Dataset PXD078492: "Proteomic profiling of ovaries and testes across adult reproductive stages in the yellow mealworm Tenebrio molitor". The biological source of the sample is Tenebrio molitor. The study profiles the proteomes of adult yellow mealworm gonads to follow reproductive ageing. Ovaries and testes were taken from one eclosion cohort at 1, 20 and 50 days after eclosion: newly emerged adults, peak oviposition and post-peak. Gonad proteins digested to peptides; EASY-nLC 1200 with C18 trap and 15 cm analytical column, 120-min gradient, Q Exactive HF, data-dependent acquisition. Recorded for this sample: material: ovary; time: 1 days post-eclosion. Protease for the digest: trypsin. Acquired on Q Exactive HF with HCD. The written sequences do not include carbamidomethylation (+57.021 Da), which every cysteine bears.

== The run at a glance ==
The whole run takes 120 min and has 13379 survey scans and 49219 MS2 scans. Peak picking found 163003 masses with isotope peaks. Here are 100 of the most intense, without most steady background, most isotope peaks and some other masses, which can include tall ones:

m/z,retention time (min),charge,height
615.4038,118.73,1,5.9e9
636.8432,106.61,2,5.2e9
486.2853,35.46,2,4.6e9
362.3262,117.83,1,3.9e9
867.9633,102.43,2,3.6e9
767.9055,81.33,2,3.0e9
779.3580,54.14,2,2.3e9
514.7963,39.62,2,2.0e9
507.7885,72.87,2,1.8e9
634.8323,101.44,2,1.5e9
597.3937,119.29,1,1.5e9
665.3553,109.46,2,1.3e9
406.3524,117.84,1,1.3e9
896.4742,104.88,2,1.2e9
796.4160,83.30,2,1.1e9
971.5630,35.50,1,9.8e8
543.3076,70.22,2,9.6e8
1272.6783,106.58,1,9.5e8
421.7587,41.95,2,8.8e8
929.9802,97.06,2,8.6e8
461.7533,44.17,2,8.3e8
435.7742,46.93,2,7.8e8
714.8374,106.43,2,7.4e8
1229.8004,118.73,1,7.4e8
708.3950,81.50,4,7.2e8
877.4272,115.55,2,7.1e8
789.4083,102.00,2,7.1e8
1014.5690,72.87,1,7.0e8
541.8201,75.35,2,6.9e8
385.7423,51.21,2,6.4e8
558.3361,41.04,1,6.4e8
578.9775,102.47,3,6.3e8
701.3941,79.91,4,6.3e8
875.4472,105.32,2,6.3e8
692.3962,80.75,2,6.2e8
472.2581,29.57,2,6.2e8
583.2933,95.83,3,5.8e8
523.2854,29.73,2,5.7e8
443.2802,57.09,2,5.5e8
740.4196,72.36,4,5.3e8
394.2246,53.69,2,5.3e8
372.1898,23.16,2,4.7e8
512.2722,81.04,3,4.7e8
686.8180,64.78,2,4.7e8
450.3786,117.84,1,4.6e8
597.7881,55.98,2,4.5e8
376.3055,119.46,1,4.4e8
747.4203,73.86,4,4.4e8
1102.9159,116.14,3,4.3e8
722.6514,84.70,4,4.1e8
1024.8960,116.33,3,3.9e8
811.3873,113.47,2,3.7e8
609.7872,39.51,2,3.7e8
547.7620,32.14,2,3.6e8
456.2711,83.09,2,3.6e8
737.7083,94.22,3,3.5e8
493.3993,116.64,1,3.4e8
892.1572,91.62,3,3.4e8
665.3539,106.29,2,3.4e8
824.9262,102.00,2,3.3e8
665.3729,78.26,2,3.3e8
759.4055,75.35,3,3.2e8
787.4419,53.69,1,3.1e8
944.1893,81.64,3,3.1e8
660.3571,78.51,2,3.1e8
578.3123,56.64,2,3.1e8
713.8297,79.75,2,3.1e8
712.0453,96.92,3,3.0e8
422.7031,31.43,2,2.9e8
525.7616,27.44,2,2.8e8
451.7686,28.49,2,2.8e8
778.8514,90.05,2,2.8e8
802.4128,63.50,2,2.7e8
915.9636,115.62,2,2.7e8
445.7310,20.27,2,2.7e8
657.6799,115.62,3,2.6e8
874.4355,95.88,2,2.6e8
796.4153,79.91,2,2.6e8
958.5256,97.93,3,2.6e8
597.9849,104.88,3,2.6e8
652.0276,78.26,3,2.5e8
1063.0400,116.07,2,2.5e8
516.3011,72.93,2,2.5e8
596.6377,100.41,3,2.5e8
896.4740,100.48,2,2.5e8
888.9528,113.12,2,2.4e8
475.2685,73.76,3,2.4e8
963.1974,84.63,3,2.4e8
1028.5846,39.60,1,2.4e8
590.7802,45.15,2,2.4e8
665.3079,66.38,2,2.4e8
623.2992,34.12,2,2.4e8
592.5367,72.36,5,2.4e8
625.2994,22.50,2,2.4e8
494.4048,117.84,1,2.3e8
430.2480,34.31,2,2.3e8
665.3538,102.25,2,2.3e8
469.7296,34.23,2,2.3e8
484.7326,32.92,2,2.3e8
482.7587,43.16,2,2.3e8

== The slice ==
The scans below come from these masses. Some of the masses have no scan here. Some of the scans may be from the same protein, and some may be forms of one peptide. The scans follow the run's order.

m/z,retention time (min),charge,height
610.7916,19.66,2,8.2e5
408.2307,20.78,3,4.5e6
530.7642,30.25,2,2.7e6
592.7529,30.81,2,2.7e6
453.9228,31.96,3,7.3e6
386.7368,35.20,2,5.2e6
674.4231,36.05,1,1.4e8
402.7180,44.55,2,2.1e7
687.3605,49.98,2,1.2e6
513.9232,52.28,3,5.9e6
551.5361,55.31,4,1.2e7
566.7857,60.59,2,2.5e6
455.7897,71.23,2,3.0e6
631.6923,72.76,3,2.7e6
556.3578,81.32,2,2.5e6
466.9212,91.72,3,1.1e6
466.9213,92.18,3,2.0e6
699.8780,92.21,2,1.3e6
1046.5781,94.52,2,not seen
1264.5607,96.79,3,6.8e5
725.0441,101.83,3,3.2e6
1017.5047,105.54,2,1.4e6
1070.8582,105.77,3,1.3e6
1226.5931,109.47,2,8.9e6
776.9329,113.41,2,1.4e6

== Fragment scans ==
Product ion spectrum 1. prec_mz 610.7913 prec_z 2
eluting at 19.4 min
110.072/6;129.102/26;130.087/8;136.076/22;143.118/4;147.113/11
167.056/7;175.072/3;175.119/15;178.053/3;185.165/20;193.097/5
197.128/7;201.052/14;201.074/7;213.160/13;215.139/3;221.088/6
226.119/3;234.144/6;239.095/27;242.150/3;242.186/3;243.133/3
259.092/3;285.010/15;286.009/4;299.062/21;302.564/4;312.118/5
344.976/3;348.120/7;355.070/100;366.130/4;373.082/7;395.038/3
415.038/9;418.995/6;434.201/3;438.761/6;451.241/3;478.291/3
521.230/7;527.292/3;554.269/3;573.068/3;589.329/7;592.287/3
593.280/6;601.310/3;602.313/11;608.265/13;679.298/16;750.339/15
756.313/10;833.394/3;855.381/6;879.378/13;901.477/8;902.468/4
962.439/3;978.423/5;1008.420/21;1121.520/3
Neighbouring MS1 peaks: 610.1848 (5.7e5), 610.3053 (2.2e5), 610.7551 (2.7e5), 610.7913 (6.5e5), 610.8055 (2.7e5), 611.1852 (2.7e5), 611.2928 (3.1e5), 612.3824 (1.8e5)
Shortlist: {"VLEEAASSSGDR": "confident"}
Fragment assignments: 175.119 y1 +R; 434.201 y4 +SGD; 521.230 y5 +S; 608.265 y6 +S; 679.298 y7 +A; 750.339 y8 +A; 879.378 y9 +E; 1008.420 y10 +E; 1121.520 y11 +L; 213.160 b2 +VL; 185.165 a2

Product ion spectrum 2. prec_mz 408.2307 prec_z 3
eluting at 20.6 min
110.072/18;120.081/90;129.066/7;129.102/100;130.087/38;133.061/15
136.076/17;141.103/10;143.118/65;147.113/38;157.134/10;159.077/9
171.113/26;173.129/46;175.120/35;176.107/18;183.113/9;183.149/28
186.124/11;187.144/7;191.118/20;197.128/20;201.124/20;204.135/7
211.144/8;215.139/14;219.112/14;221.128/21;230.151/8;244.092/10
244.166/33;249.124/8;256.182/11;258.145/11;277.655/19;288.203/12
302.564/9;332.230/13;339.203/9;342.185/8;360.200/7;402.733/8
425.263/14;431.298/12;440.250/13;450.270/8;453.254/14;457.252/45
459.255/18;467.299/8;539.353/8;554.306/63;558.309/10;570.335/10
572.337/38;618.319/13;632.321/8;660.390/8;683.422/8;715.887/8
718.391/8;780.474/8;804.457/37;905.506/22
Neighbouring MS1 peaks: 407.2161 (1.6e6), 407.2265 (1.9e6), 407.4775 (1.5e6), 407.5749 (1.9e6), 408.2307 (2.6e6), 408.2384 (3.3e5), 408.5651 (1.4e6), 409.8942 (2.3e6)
Shortlist: unknown

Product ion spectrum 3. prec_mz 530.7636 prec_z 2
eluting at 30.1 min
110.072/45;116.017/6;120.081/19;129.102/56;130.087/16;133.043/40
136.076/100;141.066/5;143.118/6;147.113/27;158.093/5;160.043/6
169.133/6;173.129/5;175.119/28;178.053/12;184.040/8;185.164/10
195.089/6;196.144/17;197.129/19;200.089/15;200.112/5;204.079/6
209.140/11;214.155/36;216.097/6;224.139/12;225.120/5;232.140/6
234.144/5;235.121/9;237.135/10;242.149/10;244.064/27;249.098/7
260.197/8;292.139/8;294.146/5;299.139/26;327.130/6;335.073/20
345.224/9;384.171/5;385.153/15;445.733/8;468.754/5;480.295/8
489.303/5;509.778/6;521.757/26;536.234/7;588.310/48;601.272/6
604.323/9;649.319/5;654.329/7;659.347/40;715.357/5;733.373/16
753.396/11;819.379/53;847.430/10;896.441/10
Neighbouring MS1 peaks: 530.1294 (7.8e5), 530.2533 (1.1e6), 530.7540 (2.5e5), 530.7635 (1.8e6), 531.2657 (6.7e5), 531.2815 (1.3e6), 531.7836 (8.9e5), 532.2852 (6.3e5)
Shortlist: {"QLCAGGELGR": "confident"}
Fragment assignments: 175.119 y1 +R; 232.140 y2 +G; 345.224 y3 +L; 588.310 y6 +GGE; 659.347 y7 +A; 819.379 y8 +C; 242.149 b2 +QL; 158.093 y1-NH3; 224.139 b2-H2O; 225.120 b2-NH3; 384.171 b3-H2O; 385.153 b3-NH3; 214.155 a2; 521.757 p-H2O++; 133.043 imm. C(cam)

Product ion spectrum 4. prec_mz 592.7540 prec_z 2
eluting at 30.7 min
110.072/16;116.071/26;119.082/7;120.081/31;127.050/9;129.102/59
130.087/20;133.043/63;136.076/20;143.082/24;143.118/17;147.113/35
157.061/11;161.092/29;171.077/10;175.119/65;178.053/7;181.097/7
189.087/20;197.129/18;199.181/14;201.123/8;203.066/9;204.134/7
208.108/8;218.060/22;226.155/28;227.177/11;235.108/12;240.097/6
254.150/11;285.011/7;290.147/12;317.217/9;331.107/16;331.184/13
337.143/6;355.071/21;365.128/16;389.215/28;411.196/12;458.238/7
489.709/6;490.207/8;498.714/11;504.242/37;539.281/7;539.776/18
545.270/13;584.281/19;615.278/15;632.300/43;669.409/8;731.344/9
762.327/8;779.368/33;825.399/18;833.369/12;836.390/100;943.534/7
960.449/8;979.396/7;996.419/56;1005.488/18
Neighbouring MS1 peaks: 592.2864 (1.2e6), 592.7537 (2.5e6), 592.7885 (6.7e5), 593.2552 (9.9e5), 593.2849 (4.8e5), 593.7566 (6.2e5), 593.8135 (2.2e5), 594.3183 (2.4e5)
Shortlist: {"STCGFQDVDR": "confident"}
Fragment assignments: 175.119 y1 +R; 290.147 y2 +D; 389.215 y3 +V; 504.242 y4 +D; 632.300 y5 +Q; 779.368 y6 +F; 836.390 y7 +G; 996.419 y8 +C; 498.714 y8++; 189.087 b2 +ST; 615.278 y5-NH3; 979.396 y8-NH3; 489.709 y8-H2O++; 171.077 b2-H2O; 331.107 b3-H2O; 161.092 a2; 218.060 int CG; 365.128 int CGF; 120.081 imm. F; 133.043 imm. C(cam)

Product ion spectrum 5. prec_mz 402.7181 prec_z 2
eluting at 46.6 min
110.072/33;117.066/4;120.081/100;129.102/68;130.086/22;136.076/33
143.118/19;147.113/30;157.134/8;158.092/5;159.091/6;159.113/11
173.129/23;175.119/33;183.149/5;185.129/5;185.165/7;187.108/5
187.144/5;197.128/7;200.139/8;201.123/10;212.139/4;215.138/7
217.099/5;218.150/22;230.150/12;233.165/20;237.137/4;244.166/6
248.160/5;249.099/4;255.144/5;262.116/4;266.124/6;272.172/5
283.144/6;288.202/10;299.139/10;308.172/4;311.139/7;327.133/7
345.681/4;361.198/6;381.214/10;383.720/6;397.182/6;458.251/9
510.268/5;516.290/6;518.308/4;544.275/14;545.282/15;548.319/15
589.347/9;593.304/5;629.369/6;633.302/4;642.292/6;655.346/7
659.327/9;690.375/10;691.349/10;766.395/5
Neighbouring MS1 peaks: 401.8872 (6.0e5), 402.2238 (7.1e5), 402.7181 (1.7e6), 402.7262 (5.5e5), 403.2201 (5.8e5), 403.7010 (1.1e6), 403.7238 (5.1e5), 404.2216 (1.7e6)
Shortlist: no reliable match

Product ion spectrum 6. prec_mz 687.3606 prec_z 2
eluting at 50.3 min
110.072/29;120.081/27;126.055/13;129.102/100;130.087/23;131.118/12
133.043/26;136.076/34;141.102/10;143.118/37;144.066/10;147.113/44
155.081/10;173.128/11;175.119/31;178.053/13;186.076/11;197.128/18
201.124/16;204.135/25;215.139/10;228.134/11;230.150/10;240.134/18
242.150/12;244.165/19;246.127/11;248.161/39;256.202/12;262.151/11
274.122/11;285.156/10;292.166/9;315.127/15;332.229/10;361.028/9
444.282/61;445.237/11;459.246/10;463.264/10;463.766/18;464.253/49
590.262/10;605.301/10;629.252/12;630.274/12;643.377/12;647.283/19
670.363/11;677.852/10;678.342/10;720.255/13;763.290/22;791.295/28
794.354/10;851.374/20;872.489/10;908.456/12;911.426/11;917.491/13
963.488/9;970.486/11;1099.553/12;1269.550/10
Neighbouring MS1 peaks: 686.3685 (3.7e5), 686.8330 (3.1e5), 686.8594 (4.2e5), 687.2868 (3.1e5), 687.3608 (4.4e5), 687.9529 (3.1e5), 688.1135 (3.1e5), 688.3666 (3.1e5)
Shortlist: {"EDQKEWIPVTK isolated at M+1": "confident"}
Fragment assignments: 147.113 y1 +K; 248.161 y2 +T; 444.282 y4 +PV; 872.489 y7 +EWI; 630.274 b5; 129.102 y1-H2O; 130.087 y1-NH3; 230.150 y2-H2O; 911.426 b7-H2O; 677.852 p-H2O++; 678.342 p-NH3++

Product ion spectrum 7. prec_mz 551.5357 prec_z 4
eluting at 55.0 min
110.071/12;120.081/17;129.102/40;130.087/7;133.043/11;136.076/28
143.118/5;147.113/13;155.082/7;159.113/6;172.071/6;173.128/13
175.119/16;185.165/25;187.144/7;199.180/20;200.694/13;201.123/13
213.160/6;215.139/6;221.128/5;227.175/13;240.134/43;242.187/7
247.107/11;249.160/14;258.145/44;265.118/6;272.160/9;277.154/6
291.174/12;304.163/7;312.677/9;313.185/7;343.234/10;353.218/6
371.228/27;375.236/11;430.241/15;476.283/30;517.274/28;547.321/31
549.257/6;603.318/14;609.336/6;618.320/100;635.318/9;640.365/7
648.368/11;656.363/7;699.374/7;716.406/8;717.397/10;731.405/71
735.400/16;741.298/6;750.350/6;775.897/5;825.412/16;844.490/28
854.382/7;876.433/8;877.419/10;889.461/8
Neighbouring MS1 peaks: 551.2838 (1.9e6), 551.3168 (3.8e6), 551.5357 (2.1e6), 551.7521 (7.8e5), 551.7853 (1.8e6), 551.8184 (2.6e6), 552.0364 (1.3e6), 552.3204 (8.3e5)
Shortlist: no confident match

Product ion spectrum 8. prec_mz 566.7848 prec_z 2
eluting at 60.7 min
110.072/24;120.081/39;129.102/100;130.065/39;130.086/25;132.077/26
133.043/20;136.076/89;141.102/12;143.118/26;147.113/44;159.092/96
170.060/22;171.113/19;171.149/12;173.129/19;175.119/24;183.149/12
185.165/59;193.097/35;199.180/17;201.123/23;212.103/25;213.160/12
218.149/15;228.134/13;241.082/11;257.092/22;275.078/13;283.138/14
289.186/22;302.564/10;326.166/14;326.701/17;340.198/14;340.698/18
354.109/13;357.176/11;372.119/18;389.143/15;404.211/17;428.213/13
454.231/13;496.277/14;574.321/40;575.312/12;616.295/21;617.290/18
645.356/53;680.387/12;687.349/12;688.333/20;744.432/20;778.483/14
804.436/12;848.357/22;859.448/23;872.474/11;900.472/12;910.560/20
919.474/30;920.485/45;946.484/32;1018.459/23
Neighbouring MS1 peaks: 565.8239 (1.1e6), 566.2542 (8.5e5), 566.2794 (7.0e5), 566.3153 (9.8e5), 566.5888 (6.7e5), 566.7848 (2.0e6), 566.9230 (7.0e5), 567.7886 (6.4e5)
Shortlist: {"WSDVAGLDAAK": "confident"}
Fragment assignments: 147.113 y1 +K; 218.149 y2 +A; 289.186 y3 +A; 404.211 y4 +D; 574.321 y6 +GL; 645.356 y7 +A; 744.432 y8 +V; 859.448 y9 +D; 946.484 y10 +S; 389.143 b3 +WSD; 129.102 y1-H2O; 130.086 y1-NH3; 201.123 y2-NH3; 228.134 int VAG; 357.176 int AGLD; 159.092 imm. W

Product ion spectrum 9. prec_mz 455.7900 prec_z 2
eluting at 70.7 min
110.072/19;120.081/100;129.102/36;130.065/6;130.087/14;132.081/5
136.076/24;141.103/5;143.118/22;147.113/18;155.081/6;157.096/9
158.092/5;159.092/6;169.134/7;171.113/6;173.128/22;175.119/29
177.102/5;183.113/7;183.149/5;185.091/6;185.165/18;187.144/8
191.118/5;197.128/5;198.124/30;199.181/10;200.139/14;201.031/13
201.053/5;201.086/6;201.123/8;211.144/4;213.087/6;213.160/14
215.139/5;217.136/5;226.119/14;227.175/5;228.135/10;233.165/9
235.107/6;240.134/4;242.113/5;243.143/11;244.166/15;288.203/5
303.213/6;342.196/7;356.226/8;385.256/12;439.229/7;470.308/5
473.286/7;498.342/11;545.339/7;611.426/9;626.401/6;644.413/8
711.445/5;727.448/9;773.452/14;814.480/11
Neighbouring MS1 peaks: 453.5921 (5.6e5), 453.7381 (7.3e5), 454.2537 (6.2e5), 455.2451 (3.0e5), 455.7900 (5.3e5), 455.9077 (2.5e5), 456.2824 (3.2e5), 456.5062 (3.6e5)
Shortlist: {"EAVILPIR": "fairly confident"}
Fragment assignments: 175.119 y1 +R; 288.203 y2 +I; 385.256 y3 +P; 498.342 y4 +L; 611.426 y5 +I; 201.086 b2 +EA; 158.092 y1-NH3

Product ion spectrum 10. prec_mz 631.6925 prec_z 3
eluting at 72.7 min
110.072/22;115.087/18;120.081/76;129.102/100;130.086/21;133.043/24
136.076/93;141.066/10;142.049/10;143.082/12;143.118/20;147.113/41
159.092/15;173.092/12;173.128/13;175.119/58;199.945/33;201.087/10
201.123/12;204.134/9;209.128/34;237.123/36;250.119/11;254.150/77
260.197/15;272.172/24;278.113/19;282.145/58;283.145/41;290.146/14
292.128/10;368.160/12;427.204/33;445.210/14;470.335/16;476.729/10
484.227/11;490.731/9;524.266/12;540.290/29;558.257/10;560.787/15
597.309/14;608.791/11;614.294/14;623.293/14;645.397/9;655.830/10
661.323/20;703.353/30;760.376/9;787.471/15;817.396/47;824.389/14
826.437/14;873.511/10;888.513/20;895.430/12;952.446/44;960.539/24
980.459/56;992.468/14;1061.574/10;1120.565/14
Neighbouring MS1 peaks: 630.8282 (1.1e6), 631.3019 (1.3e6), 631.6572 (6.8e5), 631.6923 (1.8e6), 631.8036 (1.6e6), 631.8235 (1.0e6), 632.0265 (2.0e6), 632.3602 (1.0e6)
Shortlist: unidentified

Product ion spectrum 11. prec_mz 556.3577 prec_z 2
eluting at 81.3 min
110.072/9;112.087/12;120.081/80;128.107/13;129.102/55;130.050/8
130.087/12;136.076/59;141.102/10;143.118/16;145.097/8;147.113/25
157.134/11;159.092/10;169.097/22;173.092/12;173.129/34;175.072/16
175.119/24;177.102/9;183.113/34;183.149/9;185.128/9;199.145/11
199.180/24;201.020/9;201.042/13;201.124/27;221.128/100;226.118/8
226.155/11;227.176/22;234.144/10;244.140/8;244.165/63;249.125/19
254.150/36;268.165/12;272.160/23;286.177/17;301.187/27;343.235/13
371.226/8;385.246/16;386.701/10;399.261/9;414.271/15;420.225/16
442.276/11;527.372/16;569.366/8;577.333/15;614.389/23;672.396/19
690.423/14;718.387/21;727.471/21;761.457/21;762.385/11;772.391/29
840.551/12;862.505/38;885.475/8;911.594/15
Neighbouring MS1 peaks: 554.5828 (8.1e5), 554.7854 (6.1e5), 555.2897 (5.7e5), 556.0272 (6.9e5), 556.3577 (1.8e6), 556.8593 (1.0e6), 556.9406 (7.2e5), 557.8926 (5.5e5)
Shortlist: {"VTALITAVVPK": "confident"}
Fragment assignments: 147.113 y1 +K; 244.165 y2 +P; 343.235 y3 +V; 614.389 y6 +TAV; 727.471 y7 +I; 840.551 y8 +L; 911.594 y9 +A; 201.124 b2 +VT; 272.160 b3 +A; 385.246 b4 +L; 129.102 y1-H2O; 130.087 y1-NH3; 226.155 y2-H2O; 183.113 b2-H2O; 254.150 b3-H2O; 173.129 a2; 268.165 int TAL-H2O; 286.177 int TAL; 371.226 int TAVV; 399.261 int TALI
Another precursor seems to contribute: TFTAIYLGPK/2 at m/z 555.81, with 249.125 b2; 301.187 y3; 414.271 y4; 577.333 y5; 690.423 y6; 761.457 y7; 862.505 y8

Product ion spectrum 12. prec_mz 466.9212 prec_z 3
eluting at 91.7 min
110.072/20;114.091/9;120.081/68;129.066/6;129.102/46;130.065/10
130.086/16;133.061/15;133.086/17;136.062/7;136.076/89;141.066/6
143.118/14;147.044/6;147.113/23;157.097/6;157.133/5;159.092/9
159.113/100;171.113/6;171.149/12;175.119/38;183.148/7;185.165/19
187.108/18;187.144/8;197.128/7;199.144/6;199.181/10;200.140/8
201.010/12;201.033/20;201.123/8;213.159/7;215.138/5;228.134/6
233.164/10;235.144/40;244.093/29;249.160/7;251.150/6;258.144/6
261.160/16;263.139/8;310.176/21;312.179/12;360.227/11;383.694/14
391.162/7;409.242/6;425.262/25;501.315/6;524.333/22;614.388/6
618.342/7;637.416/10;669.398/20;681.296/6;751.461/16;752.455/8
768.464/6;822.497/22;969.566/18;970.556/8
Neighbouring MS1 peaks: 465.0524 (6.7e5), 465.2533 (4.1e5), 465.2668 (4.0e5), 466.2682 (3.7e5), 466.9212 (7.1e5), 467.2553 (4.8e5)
Shortlist: {"SVDQFANLVLHR": "confident"}
Fragment assignments: 175.119 y1 +R; 312.179 y2 +H; 425.262 y3 +L; 524.333 y4 +V; 637.416 y5 +L; 751.461 y6 +N; 822.497 y7 +A; 969.566 y8 +F; 187.108 b2 +SV; 159.113 a2; 391.162 int DQF; 110.072 imm. H; 120.081 imm. F

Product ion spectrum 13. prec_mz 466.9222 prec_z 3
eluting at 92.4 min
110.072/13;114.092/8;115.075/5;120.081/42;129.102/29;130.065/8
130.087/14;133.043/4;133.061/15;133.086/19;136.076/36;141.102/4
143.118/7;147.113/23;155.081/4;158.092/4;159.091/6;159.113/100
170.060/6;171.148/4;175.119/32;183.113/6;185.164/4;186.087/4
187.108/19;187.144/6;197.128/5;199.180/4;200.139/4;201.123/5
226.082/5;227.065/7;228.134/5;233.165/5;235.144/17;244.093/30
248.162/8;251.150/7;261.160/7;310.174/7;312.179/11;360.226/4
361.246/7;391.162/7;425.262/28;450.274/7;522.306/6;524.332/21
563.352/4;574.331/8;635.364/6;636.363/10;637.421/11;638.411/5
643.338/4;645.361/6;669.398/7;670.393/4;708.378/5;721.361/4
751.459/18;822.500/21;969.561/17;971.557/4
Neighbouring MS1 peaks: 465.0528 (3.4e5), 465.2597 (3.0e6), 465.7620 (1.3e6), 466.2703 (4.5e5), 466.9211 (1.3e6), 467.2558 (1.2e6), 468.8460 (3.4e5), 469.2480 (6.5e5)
Same precursor as scan 12. Shared peaks include that scan's y1, y2, y3, y4, y5, y6, y7 and y8.
Shortlist: {"SVDQFANLVLHR": "confident"}
Fragment assignments: 175.119 y1 +R; 312.179 y2 +H; 425.262 y3 +L; 524.332 y4 +V; 637.421 y5 +L; 751.459 y6 +N; 822.500 y7 +A; 969.561 y8 +F; 187.108 b2 +SV; 158.092 y1-NH3; 159.113 a2; 186.087 int AN; 200.139 int NL-CO; 228.134 int NL; 244.093 int DQ; 251.150 int LH; 391.162 int DQF; 110.072 imm. H; 120.081 imm. F

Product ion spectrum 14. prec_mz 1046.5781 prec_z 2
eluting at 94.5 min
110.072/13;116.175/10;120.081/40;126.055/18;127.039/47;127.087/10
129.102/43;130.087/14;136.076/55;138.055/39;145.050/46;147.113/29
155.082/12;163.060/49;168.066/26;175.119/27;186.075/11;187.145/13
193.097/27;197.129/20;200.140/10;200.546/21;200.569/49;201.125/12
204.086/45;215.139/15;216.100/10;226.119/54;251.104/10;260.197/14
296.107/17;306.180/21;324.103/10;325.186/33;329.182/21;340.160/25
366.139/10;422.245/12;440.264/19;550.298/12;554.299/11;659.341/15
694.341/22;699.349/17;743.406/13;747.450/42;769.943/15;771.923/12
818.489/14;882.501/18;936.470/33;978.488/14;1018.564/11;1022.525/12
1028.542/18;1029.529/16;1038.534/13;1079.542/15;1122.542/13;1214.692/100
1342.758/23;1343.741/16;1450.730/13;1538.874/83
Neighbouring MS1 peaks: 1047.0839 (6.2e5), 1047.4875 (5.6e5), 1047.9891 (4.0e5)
Shortlist: {"TLNPQPVQPVAEAPPLPAPR": "confident"}
Fragment assignments: 175.119 y1 +R; 440.264 y4 +PAP; 747.450 y7 +PPL; 818.489 y8 +A; 1018.564 y10 +AE; 1214.692 y12 +PV; 1342.758 y13 +Q; 1538.874 y15 +PV; 769.943 y15++; 882.501 y17++ +PQ; 215.139 b2 +TL; 329.182 b3 +N; 554.299 b5 +PQ; 197.129 b2-H2O; 187.145 a2; 325.186 int LNP; 340.160 int NPQ; 550.298 int PQPVQ

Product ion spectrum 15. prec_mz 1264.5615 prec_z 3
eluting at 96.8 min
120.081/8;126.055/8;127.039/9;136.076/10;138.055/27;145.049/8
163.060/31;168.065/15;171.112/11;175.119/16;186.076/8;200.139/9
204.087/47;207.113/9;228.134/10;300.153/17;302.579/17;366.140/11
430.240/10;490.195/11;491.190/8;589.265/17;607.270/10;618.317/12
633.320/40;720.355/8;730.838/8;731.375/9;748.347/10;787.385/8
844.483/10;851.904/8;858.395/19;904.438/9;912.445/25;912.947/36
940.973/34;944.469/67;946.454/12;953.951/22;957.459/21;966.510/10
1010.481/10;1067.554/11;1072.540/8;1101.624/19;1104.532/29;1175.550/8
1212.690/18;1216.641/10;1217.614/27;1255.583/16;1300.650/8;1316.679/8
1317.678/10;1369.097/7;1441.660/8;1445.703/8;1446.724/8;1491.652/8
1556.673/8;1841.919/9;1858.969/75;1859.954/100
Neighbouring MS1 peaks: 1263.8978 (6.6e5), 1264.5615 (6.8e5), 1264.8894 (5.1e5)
Shortlist: {"LGEYNTETEQDCSN[Deamidated]QLGFEICNNKPVDSEIER isolated at M+2": "tentative", "LGEYNTETEQDCSNQ[Deamidated]LGFEICNNKPVDSEIER isolated at M+2": "doubtful", "LGEYNTETEQDCSNQLGFEICNNKPVDSEIER isolated at M+3": "doubtful"}
The 1 Da shift has two readings: isotope or deamidation.
Fragment assignments, taking the likeliest candidate: 175.119 y1 +R; 633.320 y5; 748.347 y6 +D; 944.469 y8 +PV; 1300.650 y11 +NNK; 730.838 y12++ +C; 787.385 y13++ +I; 851.904 y14++ +E; 953.951 y16++ +GF; 1175.550 y20++; 1556.673 y26++; 171.112 b2 +LG; 300.153 b3 +E; 120.081 imm. F; 136.076 imm. Y

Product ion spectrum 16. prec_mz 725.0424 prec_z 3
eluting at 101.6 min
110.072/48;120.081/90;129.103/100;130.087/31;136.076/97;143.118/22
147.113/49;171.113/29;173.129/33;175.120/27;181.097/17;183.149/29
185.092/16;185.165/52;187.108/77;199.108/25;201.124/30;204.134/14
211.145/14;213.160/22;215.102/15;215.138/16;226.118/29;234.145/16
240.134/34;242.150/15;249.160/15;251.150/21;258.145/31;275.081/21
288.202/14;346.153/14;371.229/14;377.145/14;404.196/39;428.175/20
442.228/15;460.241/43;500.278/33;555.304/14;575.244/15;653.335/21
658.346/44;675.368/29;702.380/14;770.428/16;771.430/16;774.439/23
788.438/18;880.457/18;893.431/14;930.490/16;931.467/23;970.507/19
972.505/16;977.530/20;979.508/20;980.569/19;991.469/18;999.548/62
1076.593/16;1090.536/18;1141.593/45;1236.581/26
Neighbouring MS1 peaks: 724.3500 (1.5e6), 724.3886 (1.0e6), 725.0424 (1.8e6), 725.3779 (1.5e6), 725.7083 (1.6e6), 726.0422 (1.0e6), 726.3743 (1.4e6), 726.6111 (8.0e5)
Shortlist: {"DVPTNDFIKPICLPTPSEK isolated at M+2": "fairly confident"}
Fragment assignments: 147.113 y1 +K; 460.241 y4 +PSE; 658.346 y6 +PT; 771.430 y7 +L; 931.467 y8 +C; 1141.593 y10 +PI; 930.490 y16++; 215.102 b2 +DV; 129.103 y1-H2O; 130.087 y1-NH3; 258.145 y2-H2O; 442.228 y4-H2O; 970.507 y17-NH3++; 187.108 a2; 377.145 int NDF; 575.244 int PTNDF; 120.081 imm. F

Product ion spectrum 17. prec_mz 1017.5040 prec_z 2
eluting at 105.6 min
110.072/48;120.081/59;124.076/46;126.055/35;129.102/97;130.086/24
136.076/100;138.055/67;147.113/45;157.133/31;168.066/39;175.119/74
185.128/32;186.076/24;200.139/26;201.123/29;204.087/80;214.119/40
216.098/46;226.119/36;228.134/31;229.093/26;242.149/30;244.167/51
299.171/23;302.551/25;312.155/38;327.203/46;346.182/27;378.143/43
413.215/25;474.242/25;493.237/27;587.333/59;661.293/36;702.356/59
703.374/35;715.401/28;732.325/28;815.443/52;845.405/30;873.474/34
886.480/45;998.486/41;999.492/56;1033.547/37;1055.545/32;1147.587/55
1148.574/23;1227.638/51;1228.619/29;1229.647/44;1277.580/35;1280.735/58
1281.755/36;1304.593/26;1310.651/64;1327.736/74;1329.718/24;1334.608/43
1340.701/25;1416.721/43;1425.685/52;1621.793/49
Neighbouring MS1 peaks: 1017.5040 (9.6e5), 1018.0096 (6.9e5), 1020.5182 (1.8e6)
Shortlist: {"AINNPVDYNFAIDLQGNR": "confident"}
Fragment assignments: 175.119 y1 +R; 346.182 y3 +GN; 474.242 y4 +Q; 587.333 y5 +L; 702.356 y6 +D; 815.443 y7 +I; 886.480 y8 +A; 1033.547 y9 +F; 1147.587 y10 +N; 1310.651 y11 +Y; 1425.685 y12 +D; 1621.793 y14 +PV; 185.128 b2 +AI; 299.171 b3 +N; 413.215 b4 +N; 493.237 b5-NH3; 157.133 a2; 312.155 int PVD; 120.081 imm. F; 136.076 imm. Y

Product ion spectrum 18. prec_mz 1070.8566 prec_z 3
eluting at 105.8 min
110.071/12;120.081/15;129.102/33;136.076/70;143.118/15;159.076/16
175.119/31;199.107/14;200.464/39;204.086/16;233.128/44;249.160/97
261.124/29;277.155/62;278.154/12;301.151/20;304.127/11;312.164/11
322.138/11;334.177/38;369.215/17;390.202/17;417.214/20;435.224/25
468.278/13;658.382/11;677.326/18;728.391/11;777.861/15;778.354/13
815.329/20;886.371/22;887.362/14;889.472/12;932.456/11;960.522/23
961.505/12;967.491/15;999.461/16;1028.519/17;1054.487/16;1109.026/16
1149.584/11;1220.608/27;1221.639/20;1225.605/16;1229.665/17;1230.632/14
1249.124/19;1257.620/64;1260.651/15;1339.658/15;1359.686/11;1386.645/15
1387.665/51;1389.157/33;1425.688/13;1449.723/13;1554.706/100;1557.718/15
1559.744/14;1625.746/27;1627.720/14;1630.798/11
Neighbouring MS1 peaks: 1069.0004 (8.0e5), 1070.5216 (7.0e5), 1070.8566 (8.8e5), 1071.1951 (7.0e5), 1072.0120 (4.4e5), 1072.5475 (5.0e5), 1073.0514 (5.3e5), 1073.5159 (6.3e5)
Shortlist: no confident match

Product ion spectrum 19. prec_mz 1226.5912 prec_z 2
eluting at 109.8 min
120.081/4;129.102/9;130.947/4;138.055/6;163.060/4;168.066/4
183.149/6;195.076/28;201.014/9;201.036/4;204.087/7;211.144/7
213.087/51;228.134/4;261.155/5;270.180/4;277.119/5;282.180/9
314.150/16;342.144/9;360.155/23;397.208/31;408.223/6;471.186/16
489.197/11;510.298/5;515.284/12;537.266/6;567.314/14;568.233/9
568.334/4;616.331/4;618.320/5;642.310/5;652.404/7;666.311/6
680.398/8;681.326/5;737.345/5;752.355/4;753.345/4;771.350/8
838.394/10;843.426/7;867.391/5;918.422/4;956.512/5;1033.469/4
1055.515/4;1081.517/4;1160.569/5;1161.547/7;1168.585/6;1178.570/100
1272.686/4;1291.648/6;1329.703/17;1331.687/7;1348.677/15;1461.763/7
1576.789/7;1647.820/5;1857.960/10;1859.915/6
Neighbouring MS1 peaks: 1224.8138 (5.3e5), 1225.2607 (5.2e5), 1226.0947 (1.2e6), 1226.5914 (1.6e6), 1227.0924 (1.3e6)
Shortlist: {"GLVLGVYSDDDCEGLELTPAAEK isolated at M+1": "tentative", "RHGGWKSTTVAEGYIDTSMNNK": "doubtful"}
More than one sequence is compatible with the scan.
Fragment assignments, taking the likeliest candidate: 515.284 y5; 616.331 y6 +T; 270.180 b3 +GLV; 129.102 y1-H2O

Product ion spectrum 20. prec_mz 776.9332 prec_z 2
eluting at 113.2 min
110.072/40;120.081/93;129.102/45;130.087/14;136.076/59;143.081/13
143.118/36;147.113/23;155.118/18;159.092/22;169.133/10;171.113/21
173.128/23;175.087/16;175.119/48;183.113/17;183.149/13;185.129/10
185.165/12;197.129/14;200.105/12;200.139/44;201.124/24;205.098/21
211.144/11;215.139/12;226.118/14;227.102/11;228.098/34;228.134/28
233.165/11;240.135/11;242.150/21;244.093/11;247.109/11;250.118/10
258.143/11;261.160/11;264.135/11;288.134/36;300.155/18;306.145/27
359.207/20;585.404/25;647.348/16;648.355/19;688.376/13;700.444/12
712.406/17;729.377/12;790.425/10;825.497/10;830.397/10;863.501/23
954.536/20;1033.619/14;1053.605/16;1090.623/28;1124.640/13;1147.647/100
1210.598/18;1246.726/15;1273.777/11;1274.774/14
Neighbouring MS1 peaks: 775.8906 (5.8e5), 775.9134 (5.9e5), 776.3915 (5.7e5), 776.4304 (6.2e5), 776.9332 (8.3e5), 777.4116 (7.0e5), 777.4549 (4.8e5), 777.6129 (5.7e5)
Shortlist: {"FGTVGGGLYDIALIR isolated at M+1": "confident"}
Fragment assignments: 175.119 y1 +R; 585.404 y5; 700.444 y6 +D; 863.501 y7 +Y; 1033.619 y9 +GL; 1090.623 y10 +G; 1147.647 y11 +G; 1246.726 y12 +V; 205.098 b2 +FG; 306.145 b3 +T; 288.134 b3-H2O; 228.134 int GGL; 240.135 int GTV-H2O; 258.143 int GTV; 300.155 int DIA; 120.081 imm. F; 136.076 imm. Y

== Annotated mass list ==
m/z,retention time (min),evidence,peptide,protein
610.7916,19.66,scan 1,VLEEAASSSGDR,Cytosol aminopeptidase (A0A4D5SUH6)
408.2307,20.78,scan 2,unassigned,-
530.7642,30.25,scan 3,QLCAGGELGR,Uncharacterized protein (A0A8J6HFA4)
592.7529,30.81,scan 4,STCGFQDVDR,Uncharacterized protein (A0A8J6HFA4)
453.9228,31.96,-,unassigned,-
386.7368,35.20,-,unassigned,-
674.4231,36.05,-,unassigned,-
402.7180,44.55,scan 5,unassigned,-
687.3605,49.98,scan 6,EDQKEWIPVTK isolated at M+1,40S ribosomal protein S2 (A0A8J6LEI5)
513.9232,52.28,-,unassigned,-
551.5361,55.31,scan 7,unassigned,-
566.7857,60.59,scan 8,WSDVAGLDAAK,vesicle-fusing ATPase (A0A8J6L7S2)
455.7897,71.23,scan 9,EAVILPIR,vesicle-fusing ATPase (A0A8J6L7S2)
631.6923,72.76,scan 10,unassigned,-
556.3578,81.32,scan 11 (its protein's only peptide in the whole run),VTALITAVVPK,S-methyl-5'-thioadenosine phosphorylase (A0A8J6HV36) (rests on one peptide)
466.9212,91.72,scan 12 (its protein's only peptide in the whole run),SVDQFANLVLHR,Pre-mRNA-processing factor 17 (A0A8J6HFK5) (rests on one peptide)
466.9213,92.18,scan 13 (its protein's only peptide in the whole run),SVDQFANLVLHR,Pre-mRNA-processing factor 17 (A0A8J6HFK5) (rests on one peptide)
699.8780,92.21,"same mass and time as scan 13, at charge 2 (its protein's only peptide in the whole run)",SVDQFANLVLHR,Pre-mRNA-processing factor 17 (A0A8J6HFK5) (rests on one peptide)
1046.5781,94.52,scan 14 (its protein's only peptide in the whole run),TLNPQPVQPVAEAPPLPAPR,Uncharacterized protein (A0A8J6HHJ0) (rests on one peptide)
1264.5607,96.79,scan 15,LGEYNTETEQDCSN[Deamidated]QLGFEICNNKPVDSEIER isolated at M+2 (uncertain),Uncharacterized protein (A0A8J6HFA4)
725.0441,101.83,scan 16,DVPTNDFIKPICLPTPSEK isolated at M+2,Uncharacterized protein (A0A8J6HFA4)
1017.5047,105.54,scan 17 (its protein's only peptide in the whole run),AINNPVDYNFAIDLQGNR,Small ribosomal subunit protein mS26 (A0A8J6HYA1) (rests on one peptide)
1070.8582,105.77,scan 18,unassigned,-
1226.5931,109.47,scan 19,GLVLGVYSDDDCEGLELTPAAEK isolated at M+1 (uncertain),"Cytosol aminopeptidase (A0A4D5SUH6), if the peptide is right"
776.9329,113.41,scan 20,FGTVGGGLYDIALIR isolated at M+1,Uncharacterized protein (A0A8J6HFA4)

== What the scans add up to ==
- Scans 3, 4, 15, 16 and 20: 5 peptides of Uncharacterized protein (GEV33_009221, A0A8J6HFA4). These scans cover residues 137-146, 210-241, 267-285, 337-346 and 723-737 of its 1195 residues.
- Scans 8 and 9: 2 peptides of vesicle-fusing ATPase (GEV33_013685, A0A8J6L7S2). These scans cover residues 129-139 and 144-151 of its 440 residues.